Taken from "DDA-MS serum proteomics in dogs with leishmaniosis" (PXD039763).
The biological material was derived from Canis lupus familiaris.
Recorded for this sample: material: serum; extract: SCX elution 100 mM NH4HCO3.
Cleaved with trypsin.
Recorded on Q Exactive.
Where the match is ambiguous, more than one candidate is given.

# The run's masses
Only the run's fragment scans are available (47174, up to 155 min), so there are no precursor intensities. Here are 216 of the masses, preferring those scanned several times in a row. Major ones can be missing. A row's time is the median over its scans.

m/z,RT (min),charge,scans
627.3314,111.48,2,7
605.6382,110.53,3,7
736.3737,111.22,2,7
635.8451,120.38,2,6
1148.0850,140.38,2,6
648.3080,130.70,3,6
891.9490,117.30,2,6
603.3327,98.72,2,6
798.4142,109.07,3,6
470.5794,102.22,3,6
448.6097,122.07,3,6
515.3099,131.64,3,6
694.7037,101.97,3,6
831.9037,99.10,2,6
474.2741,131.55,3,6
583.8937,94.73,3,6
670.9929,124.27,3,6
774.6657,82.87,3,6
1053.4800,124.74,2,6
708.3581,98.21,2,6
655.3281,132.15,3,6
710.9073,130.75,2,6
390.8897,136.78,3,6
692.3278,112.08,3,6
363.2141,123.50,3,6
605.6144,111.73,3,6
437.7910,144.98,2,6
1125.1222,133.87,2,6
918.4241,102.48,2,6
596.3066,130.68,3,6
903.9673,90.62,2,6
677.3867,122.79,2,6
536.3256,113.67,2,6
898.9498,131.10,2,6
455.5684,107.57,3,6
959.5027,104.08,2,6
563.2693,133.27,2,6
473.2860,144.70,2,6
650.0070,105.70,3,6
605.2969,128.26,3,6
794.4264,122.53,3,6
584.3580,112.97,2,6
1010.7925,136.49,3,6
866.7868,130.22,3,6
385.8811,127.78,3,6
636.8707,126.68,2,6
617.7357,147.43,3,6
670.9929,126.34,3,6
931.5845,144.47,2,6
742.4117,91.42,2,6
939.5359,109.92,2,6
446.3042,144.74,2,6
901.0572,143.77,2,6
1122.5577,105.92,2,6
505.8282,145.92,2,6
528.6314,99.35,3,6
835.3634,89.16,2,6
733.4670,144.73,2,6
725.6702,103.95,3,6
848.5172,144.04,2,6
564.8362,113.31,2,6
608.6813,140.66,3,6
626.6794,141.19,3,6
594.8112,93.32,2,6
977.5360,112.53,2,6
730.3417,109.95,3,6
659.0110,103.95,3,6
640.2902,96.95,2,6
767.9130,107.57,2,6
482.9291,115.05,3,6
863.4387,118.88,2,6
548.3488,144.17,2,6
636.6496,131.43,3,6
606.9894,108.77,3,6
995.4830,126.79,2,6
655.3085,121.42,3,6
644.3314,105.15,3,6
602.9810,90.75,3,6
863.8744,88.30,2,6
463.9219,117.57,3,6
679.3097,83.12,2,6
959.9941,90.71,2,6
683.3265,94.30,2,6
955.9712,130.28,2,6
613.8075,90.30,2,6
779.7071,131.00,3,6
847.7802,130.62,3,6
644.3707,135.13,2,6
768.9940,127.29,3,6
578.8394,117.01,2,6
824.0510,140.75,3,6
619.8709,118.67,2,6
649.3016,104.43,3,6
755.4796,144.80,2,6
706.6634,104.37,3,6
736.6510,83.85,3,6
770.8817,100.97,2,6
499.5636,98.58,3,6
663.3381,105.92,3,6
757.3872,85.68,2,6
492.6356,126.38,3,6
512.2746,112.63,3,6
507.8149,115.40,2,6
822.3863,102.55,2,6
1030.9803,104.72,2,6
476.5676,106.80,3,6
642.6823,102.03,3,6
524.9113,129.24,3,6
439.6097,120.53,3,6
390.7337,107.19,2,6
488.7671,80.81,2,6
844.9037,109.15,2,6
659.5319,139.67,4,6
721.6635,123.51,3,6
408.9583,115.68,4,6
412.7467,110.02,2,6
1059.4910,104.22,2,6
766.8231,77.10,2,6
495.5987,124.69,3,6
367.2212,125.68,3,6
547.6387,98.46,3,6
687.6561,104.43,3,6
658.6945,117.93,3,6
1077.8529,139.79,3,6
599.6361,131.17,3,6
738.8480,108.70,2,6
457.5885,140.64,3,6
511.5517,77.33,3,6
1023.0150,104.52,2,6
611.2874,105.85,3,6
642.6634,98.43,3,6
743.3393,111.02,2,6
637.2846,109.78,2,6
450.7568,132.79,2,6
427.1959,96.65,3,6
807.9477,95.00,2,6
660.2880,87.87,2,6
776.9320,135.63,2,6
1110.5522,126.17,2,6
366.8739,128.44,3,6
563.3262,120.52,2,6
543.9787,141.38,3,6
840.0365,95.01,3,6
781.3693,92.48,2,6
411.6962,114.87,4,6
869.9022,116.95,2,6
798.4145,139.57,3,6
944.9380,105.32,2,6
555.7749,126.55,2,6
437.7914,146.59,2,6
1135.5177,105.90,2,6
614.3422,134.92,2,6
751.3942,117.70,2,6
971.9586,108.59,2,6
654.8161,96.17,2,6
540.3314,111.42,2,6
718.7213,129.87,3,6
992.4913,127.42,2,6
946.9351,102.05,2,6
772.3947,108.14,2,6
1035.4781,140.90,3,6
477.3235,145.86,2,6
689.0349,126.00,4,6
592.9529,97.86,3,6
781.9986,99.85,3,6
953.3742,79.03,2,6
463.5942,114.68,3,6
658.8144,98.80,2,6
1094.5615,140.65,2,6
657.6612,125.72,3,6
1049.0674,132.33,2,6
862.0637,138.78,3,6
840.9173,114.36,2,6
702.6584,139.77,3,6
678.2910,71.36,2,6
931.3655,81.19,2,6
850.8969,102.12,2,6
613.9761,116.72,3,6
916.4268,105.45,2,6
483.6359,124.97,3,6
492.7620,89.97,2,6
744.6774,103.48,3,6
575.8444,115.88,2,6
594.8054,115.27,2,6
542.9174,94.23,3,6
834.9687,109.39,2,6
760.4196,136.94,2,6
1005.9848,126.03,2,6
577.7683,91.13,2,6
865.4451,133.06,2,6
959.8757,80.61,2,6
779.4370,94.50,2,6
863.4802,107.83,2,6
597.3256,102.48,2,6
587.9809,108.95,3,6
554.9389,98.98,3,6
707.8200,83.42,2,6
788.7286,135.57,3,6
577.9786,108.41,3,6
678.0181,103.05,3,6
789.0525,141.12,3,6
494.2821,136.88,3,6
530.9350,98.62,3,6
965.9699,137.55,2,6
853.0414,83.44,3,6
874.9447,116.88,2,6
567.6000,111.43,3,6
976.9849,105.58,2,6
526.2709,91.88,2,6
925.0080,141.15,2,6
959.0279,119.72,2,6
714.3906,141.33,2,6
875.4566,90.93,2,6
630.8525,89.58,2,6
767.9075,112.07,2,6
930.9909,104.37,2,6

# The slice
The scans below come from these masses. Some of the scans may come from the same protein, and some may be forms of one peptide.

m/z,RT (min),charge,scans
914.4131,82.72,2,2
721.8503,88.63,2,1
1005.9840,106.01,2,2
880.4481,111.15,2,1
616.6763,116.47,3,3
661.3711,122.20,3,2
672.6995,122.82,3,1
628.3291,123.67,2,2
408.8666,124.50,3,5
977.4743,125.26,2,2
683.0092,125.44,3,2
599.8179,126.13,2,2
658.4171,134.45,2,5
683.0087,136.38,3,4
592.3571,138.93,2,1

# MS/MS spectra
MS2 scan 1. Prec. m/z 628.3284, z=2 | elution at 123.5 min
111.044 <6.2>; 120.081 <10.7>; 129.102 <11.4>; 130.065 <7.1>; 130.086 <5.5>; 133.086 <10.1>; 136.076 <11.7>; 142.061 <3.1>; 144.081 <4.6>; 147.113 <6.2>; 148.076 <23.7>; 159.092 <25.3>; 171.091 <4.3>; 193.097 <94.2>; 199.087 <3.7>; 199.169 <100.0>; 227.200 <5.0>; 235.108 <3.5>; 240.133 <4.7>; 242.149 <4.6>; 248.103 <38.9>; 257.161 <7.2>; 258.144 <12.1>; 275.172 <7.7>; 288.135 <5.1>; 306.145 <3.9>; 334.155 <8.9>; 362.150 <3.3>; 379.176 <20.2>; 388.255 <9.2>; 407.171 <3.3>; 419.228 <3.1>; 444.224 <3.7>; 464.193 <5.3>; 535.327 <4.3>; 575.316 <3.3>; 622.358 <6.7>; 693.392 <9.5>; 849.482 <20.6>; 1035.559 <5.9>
Fragment assignments: 120.081 is imm(F) | 129.102 is y1-H2O | 130.086 is y1-NH3 | 136.076 is imm(Y) | 147.113 is y1 | 159.092 is imm(W) | 193.097 is a1 | 235.108 is SF internal | 242.149 is LQ internal | 257.161 is y2-H2O | 258.144 is y2-NH3 | 275.172 is y2 | 288.135 is ASF-H2O internal | 306.145 is ASF internal | 379.176 is a2 | 388.255 is y3 | 407.171 is b2 | 419.228 is ASFL internal | 464.193 is b3 | 535.327 is y4 | 622.358 is y5 | 693.392 is y6 | 849.482 is y8 | 1035.559 is y9
Proposed peptide: (+57.02)-YWGVASFLQK, 0.90

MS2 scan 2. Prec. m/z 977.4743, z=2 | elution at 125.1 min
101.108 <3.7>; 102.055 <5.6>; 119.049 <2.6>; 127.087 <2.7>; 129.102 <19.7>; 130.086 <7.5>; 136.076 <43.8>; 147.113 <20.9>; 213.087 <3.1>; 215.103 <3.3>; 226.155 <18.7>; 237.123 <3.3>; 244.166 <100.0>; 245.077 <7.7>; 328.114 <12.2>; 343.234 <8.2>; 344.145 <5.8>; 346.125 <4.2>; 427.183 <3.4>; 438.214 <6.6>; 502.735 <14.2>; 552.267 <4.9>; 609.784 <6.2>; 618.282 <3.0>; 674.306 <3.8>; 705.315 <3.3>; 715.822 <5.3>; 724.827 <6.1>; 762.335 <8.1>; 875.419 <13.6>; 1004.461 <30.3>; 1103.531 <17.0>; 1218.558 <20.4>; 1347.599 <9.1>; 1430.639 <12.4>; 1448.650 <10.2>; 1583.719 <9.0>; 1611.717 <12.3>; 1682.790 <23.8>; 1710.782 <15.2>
Fragment assignments: none
Proposed peptide: not identified

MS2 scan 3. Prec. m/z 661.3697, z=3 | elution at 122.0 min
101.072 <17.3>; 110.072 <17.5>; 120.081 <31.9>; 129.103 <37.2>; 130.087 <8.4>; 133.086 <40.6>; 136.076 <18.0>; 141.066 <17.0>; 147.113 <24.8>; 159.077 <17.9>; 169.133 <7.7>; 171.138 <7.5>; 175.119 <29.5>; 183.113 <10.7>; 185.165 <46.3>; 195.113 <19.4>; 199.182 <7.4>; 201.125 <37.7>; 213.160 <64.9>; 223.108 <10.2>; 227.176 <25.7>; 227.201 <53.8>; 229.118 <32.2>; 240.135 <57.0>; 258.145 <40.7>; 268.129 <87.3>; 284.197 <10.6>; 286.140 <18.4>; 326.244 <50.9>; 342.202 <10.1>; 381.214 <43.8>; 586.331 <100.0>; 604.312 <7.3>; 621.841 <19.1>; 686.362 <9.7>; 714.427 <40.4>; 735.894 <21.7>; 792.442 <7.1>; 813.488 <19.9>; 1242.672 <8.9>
Fragment assignments: 175.119 is y1 | 201.125 is a2 | 229.118 is b2 | 240.135 is GSL-H2O internal | 258.145 is GSL internal | 286.140 is GDL internal | 342.202 is LVE internal | 381.214 is b3-H2O | 586.331 is y6 | 621.841 is y13^2 | 686.362 is y14^2 | 714.427 is y7 | 735.894 is y15^2 | 792.442 is y16^2 | 813.488 is y8 | 1242.672 is y13
Proposed peptide: EVK(+42.01)LVESGGDLVKPGGSLR, 0.95

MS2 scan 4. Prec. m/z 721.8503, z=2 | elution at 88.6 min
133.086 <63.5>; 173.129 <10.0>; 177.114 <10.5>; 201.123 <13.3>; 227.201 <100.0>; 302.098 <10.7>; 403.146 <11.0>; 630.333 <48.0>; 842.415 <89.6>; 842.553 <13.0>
Fragment assignments: 173.129 is a2 | 201.123 is b2 | 302.098 is DAD internal | 403.146 is TDAD internal | 630.333 is y5 | 842.415 is y7
Proposed peptide: VTDADVPDTPAWR, 0.90

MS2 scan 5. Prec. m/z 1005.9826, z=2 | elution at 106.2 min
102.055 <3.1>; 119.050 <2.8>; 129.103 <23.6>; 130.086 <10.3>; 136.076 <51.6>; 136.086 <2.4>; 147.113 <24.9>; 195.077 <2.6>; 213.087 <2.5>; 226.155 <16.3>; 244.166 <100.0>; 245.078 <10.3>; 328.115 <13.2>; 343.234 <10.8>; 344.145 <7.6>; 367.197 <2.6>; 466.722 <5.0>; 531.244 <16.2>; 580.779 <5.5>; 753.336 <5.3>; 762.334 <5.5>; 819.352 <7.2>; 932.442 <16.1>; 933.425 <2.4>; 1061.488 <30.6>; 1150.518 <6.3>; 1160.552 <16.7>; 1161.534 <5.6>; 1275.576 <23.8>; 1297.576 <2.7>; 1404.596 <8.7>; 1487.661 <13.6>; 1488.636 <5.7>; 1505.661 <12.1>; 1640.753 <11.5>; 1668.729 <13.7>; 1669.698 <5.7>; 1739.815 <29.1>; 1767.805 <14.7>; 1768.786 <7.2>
Fragment assignments: 102.055 is imm(E) | 129.103 is y1-H2O | 130.086 is y1-NH3 | 147.113 is y1 | 226.155 is y2-H2O | 244.166 is y2 | 531.244 is y9^2 | 932.442 is y8 | 1061.488 is y9 | 1767.805 is b16
Proposed peptide: WEAGPLPQAEASASE(+57.02)WPK, 0.35; other, 0.65

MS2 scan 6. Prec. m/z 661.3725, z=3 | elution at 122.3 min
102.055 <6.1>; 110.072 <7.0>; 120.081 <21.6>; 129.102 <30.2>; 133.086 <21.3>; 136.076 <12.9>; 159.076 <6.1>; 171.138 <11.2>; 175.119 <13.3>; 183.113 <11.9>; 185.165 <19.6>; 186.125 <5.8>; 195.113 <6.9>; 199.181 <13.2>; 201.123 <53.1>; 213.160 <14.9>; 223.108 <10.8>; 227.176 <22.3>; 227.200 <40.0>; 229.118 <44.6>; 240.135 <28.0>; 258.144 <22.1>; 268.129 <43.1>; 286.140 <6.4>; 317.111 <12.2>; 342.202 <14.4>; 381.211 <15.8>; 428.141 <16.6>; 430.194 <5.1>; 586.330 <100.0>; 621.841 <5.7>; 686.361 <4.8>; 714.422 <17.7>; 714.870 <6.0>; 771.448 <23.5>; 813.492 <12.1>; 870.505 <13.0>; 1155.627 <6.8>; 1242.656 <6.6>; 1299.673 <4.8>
The same precursor as scan 3 and at about the same time. Shared peaks include that scan's b2, y1, y6, y7, y8, y13, y13^2 and y14^2.
Fragment assignments: 102.055 is a1 | 175.119 is y1 | 201.123 is a2 | 229.118 is b2 | 240.135 is GSL-H2O internal | 258.144 is GSL internal | 286.140 is GDL internal | 342.202 is LVE internal | 381.211 is b3-H2O | 586.330 is y6 | 621.841 is y13^2 | 686.361 is y14^2 | 714.422 is y7 | 813.492 is y8 | 1155.627 is y12 | 1242.656 is y13
Proposed peptide: EVK(+42.01)LVESGGDLVKPGGSLR, 0.80; (+42.01)-EVKLVESGGDLVKPGGSLR, 0.05; (+42.01)-EVKLVESGGDLVKPGGSIR, 0.05

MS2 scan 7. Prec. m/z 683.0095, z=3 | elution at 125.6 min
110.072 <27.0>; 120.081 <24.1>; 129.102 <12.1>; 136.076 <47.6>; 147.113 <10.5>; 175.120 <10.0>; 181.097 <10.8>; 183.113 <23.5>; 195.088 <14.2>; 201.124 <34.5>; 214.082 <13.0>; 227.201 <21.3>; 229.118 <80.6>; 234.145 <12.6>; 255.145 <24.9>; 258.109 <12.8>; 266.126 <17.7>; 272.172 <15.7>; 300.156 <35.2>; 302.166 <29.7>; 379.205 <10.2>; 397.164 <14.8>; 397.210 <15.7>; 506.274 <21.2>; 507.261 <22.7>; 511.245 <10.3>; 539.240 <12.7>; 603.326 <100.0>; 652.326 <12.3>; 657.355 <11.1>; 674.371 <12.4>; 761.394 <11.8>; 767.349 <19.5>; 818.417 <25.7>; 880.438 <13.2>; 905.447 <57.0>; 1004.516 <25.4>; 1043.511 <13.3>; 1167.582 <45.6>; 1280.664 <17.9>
Fragment assignments: 110.072 is imm(H) | 136.076 is imm(Y) | 175.120 is y1 | 905.447 is y7 | 1004.516 is y8 | 1043.511 is b11
Proposed peptide: TTGGTPVDSNLVTYELHSR, 0.60; other, 0.40

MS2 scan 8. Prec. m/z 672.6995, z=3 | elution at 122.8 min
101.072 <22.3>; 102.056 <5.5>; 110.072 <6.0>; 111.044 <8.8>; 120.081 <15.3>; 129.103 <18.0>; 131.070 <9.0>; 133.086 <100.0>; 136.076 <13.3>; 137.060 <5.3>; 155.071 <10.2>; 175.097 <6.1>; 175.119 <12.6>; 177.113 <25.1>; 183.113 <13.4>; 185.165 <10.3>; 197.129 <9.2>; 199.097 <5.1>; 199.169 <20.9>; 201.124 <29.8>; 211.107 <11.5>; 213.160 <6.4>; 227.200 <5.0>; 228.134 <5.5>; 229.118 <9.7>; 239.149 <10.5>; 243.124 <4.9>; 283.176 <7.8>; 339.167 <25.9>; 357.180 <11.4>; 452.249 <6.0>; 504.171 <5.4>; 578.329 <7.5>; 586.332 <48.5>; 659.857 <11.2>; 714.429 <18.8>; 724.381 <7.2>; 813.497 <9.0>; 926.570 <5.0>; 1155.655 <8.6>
Fragment assignments: 101.072 is imm(Q) | 102.056 is a1 | 136.076 is imm(Y) | 175.119 is y1 | 185.165 is LV-CO internal | 201.124 is a2 | 211.107 is b2-H2O | 213.160 is LV internal | 228.134 is VQ internal | 229.118 is b2 | 283.176 is KPG internal | 339.167 is b3-H2O | 357.180 is b3 | 452.249 is b4-H2O | 578.329 is y12^2 | 586.332 is y6 | 659.857 is y13^2 | 714.429 is y7 | 724.381 is y14^2 | 813.497 is y8 | 926.570 is y9 | 1155.655 is y12
Proposed peptide: EVQLVEYGGDLVKPGGSLR, 0.75; other, 0.25

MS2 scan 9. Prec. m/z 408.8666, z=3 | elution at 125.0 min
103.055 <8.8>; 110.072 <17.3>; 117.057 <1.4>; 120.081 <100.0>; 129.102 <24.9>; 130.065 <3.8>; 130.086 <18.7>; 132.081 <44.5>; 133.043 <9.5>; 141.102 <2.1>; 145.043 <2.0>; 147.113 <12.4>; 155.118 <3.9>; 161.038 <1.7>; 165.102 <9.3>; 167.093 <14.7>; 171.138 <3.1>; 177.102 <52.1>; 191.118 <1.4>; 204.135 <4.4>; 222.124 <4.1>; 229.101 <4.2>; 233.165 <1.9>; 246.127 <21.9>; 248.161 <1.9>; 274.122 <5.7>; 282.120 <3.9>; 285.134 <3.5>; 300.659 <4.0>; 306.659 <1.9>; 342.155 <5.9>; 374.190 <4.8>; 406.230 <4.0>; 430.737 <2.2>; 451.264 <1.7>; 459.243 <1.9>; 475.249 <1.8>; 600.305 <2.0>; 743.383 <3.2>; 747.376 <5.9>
Fragment assignments: none
Proposed peptide: unidentified

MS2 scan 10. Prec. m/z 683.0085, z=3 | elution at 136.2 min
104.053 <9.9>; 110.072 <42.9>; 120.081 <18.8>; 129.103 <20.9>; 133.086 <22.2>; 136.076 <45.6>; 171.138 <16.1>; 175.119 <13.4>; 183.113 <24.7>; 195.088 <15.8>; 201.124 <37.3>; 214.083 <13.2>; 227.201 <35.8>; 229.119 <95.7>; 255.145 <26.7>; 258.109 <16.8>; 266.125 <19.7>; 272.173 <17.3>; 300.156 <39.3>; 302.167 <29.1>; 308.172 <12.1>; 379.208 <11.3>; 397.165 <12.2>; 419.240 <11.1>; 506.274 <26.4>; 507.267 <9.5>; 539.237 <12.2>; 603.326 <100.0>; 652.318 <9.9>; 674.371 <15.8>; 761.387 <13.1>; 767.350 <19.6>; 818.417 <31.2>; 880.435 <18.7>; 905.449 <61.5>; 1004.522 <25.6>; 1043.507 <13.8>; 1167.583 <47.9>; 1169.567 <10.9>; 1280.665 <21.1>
Fragment assignments: 110.072 is imm(H) | 136.076 is imm(Y) | 175.119 is y1 | 905.449 is y7 | 1004.522 is y8 | 1043.507 is b11
Proposed peptide: TTGGTPVDSNLVTYELHSR, 0.60; other, 0.40

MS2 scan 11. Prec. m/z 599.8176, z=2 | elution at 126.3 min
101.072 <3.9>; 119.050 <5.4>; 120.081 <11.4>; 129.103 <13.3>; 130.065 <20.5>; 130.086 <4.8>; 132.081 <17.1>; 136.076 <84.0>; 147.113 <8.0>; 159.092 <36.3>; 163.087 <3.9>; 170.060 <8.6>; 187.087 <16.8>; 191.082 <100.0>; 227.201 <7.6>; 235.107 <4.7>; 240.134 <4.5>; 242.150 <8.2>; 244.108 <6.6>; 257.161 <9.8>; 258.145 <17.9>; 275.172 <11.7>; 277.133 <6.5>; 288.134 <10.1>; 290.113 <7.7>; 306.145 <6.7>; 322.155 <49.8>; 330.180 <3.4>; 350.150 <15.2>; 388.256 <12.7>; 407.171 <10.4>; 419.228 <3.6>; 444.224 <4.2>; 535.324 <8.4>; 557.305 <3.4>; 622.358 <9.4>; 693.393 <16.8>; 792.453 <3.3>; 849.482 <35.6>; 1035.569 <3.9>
Relative to scan 1, the neutral mass is about 57.02 Da lighter. Recurring here: scan 1's y1, y2, y3, y4, y5, y6, y8 and y9. Shifted by that mass: that scan's b2 to 350.150, b3 to 407.171.
Fragment assignments: 101.072 is imm(Q) | 120.081 is imm(F) | 129.103 is y1-H2O | 130.086 is y1-NH3 | 136.076 is imm(Y) | 147.113 is y1 | 159.092 is imm(W) | 235.107 is SF internal | 242.150 is LQ internal | 244.108 is WG internal | 257.161 is y2-H2O | 258.145 is y2-NH3 | 275.172 is y2 | 288.134 is ASF-H2O internal | 306.145 is ASF internal | 322.155 is a2 | 350.150 is b2 | 388.256 is y3 | 407.171 is b3 | 419.228 is ASFL internal | 535.324 is y4 | 622.358 is y5 | 693.393 is y6 | 849.482 is y8 | 1035.569 is y9
Proposed peptide: YWGVASFLQK, 0.99

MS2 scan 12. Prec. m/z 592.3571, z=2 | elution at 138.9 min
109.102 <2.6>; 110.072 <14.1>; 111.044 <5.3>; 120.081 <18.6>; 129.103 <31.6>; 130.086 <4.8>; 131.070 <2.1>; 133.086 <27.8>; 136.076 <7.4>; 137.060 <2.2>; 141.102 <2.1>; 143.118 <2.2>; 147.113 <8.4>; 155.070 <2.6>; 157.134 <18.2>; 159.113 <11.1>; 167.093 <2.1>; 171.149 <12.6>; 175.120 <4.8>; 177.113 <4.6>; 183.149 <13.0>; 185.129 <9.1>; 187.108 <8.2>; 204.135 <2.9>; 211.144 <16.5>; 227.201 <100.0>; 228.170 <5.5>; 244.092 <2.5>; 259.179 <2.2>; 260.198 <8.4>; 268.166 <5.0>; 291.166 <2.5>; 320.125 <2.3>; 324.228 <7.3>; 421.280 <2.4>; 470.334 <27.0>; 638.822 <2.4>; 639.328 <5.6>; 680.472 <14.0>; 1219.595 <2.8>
Fragment assignments: 120.081 is imm(F) | 129.103 is y1-H2O | 130.086 is y1-NH3 | 147.113 is y1 | 157.134 is a2 | 185.129 is b2 | 244.092 is ADG internal | 260.198 is y2 | 320.125 is DGF internal | 324.228 is LPL internal | 421.280 is PLPL internal | 470.334 is y4 | 680.472 is y6
Proposed peptide: LADGFPLPLLK, 0.80; other, 0.20

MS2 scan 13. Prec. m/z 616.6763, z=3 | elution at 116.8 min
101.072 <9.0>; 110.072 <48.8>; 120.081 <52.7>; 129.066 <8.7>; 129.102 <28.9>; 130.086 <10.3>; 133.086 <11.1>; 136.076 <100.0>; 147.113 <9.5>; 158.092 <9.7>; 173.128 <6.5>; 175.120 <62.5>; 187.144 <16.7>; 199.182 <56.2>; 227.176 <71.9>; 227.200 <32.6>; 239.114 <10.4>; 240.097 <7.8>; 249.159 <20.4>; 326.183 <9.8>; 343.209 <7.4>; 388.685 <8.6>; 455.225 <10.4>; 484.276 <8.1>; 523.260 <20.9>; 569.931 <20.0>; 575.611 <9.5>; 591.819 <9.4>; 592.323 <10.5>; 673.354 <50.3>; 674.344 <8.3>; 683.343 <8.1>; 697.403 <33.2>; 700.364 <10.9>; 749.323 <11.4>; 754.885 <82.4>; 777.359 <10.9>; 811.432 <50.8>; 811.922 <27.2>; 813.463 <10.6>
Fragment assignments: 136.076 is imm(Y) | 158.092 is y1-NH3 | 175.120 is y1 | 199.182 is a2 | 227.176 is b2 | 326.183 is y3-NH3 | 343.209 is y3 | 484.276 is y9^2 | 591.819 is y11^2 | 592.323 is y11^2 13C | 673.354 is y12^2 | 697.403 is y7 | 754.885 is y13^2 | 811.432 is y14^2
Proposed peptide: LLIYYTNNRPSGIPAR, 0.99

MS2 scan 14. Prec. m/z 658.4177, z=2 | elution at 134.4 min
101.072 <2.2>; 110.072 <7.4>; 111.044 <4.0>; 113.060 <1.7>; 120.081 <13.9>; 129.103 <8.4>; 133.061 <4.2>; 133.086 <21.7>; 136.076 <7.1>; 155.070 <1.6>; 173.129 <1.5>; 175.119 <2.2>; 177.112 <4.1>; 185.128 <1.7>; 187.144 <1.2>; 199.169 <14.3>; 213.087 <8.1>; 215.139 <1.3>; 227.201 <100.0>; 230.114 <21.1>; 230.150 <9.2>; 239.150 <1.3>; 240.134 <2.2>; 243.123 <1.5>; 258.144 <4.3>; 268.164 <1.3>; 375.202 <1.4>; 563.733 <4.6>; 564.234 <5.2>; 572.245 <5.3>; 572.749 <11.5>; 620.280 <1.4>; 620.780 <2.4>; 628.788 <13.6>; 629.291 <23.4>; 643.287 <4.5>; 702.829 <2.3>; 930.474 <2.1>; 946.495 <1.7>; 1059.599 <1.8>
Fragment assignments: none
Proposed peptide: no peptide assigned

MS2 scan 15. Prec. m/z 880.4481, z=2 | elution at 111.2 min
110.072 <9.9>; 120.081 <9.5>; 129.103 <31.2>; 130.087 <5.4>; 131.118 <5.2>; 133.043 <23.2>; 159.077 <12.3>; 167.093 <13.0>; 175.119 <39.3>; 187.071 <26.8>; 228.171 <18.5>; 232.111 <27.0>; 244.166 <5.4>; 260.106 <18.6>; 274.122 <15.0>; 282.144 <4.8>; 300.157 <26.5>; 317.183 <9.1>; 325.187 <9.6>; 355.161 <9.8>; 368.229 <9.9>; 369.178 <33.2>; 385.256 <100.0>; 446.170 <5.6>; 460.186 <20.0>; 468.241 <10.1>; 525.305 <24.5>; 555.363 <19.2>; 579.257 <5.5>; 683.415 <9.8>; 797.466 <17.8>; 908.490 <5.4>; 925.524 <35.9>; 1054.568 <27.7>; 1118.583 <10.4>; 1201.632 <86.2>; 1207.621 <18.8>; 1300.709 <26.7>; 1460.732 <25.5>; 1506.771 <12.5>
Fragment assignments: 120.081 is imm(F) | 133.043 is imm(C(cam)) | 159.077 is a2 | 175.119 is y1 | 187.071 is b2 | 232.111 is C(+57.02)V-CO internal | 260.106 is C(+57.02)V internal | 274.122 is IC(+57.02) internal | 282.144 is b3-H2O | 300.157 is b3 | 368.229 is y3-NH3 | 385.256 is y3 | 460.186 is b4 | 555.363 is y5 | 683.415 is y6 | 797.466 is y7 | 908.490 is y8-NH3 | 925.524 is y8 | 1054.568 is y9 | 1201.632 is y10 | 1300.709 is y11 | 1460.732 is y12
Proposed peptide: DAIC(+57.02)VFEQNQGLPLR, 0.99

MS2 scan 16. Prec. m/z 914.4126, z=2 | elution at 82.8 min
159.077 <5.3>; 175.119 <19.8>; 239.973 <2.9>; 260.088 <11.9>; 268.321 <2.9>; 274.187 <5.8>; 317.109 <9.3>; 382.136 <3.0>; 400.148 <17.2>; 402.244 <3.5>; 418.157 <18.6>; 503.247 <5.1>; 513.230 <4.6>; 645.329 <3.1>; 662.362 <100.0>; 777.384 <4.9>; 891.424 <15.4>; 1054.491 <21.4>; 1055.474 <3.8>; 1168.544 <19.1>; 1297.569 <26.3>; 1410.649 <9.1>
Fragment assignments: 159.077 is b2 | 175.119 is y1 | 260.088 is SGD internal | 274.187 is y2 | 317.109 is GSGD internal | 400.148 is b5-H2O | 402.244 is y3 | 418.157 is b5 | 513.230 is b6-H2O | 645.329 is y5-NH3 | 662.362 is y5 | 777.384 is y6 | 891.424 is y7 | 1054.491 is y8 | 1168.544 is y9 | 1297.569 is y10 | 1410.649 is y11
Proposed peptide: TGSGDIENYNDPYQVR, 0.99

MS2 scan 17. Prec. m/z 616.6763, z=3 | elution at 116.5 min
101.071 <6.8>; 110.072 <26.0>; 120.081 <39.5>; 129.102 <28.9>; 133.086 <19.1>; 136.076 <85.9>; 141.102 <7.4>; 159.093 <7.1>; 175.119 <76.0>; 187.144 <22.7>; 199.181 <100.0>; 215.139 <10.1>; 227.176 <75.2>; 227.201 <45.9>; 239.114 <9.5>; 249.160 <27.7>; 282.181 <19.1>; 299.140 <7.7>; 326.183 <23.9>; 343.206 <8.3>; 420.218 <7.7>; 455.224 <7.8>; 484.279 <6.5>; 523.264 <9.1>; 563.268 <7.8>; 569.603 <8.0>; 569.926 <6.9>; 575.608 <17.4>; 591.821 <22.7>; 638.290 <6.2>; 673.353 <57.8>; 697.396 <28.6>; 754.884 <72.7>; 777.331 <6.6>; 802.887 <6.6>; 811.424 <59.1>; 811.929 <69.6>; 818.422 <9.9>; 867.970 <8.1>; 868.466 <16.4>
Same precursor as scan 13 and at about the same time. The peaks in common include scan 13's y1, y3, y7, y9^2, y11^2, y12^2, y13^2 and y14^2.
Fragment assignments: 136.076 is imm(Y) | 175.119 is y1 | 199.181 is a2 | 227.176 is b2 | 282.181 is IPA internal | 326.183 is y3-NH3 | 343.206 is y3 | 484.279 is y9^2 | 591.821 is y11^2 | 673.353 is y12^2 | 697.396 is y7 | 754.884 is y13^2 | 811.424 is y14^2 | 811.929 is y14^2 13C | 867.970 is y15^2 | 868.466 is y15^2 13C
Proposed peptide: LLIYYTNNRPSGIPAR, 0.99

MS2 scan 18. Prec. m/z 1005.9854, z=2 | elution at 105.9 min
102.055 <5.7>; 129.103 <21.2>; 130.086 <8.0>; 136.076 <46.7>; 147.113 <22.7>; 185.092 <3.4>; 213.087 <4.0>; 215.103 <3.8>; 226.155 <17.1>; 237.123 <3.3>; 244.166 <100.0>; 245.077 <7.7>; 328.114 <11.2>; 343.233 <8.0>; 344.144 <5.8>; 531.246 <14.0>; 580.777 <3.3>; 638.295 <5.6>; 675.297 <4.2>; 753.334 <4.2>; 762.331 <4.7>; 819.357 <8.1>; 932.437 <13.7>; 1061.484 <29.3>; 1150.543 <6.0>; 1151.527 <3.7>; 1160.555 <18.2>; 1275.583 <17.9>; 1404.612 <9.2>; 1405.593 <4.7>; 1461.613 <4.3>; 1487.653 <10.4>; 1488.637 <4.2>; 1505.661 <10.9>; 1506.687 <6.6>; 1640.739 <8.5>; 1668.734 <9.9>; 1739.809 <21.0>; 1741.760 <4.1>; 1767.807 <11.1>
Fragment assignments: 102.055 is imm(E) | 129.103 is y1-H2O | 130.086 is y1-NH3 | 147.113 is y1 | 226.155 is y2-H2O | 244.166 is y2 | 531.246 is y9^2 | 932.437 is y8 | 1061.484 is y9 | 1150.543 is b11 | 1767.807 is b16
Proposed peptide: WEAGPLPQAEASASE(+57.02)WPK, 0.35; other, 0.65

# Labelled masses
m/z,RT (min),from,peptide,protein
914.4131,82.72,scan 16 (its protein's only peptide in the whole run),TGSGDIENYNDPYQVR,Alpha-amylase (J9PAL7) (rests on one peptide)
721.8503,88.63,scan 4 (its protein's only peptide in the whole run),VTDADVPDTPAWR,CDH1 (rests on one peptide)
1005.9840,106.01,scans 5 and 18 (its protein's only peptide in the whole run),WEAGPLPQAEASASE(+57.02)WPK (only a guess),"non-specific serine/threonine protein kinase (A0A8C0NXY3), if the peptide is right (rests on one peptide)"
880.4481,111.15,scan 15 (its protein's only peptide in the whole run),DAIC(+57.02)VFEQNQGLPLR,Amine oxidase (A0A8C0RAG5) (rests on one peptide)
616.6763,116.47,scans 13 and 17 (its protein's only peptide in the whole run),LLIYYTNNRPSGIPAR,Ig-like domain-containing protein (A0A8I3QLE3) (rests on one peptide)
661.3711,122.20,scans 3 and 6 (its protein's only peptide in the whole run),EVK(+42.01)LVESGGDLVKPGGSLR,Ig heavy chain V region MOO (P01785) (rests on one peptide)
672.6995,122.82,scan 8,EVQLVEYGGDLVKPGGSLR (uncertain),-
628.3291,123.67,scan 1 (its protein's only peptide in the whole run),(+57.02)-YWGVASFLQK,Plasma retinol-binding protein (A0A8C0N622) (rests on one peptide)
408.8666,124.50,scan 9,unlabelled,-
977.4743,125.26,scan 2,unlabelled,-
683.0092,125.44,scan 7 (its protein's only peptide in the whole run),TTGGTPVDSNLVTYELHSR (uncertain),"DCTN2, if the peptide is right (rests on one peptide)"
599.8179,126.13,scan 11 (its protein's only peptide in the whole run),YWGVASFLQK,Plasma retinol-binding protein (A0A8C0N622) (rests on one peptide)
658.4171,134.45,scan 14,unlabelled,-
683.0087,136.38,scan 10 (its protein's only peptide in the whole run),TTGGTPVDSNLVTYELHSR (uncertain),"DCTN2, if the peptide is right (rests on one peptide)"
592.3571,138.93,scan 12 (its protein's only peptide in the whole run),LADGFPLPLLK (uncertain),"LBP, if the peptide is right (rests on one peptide)"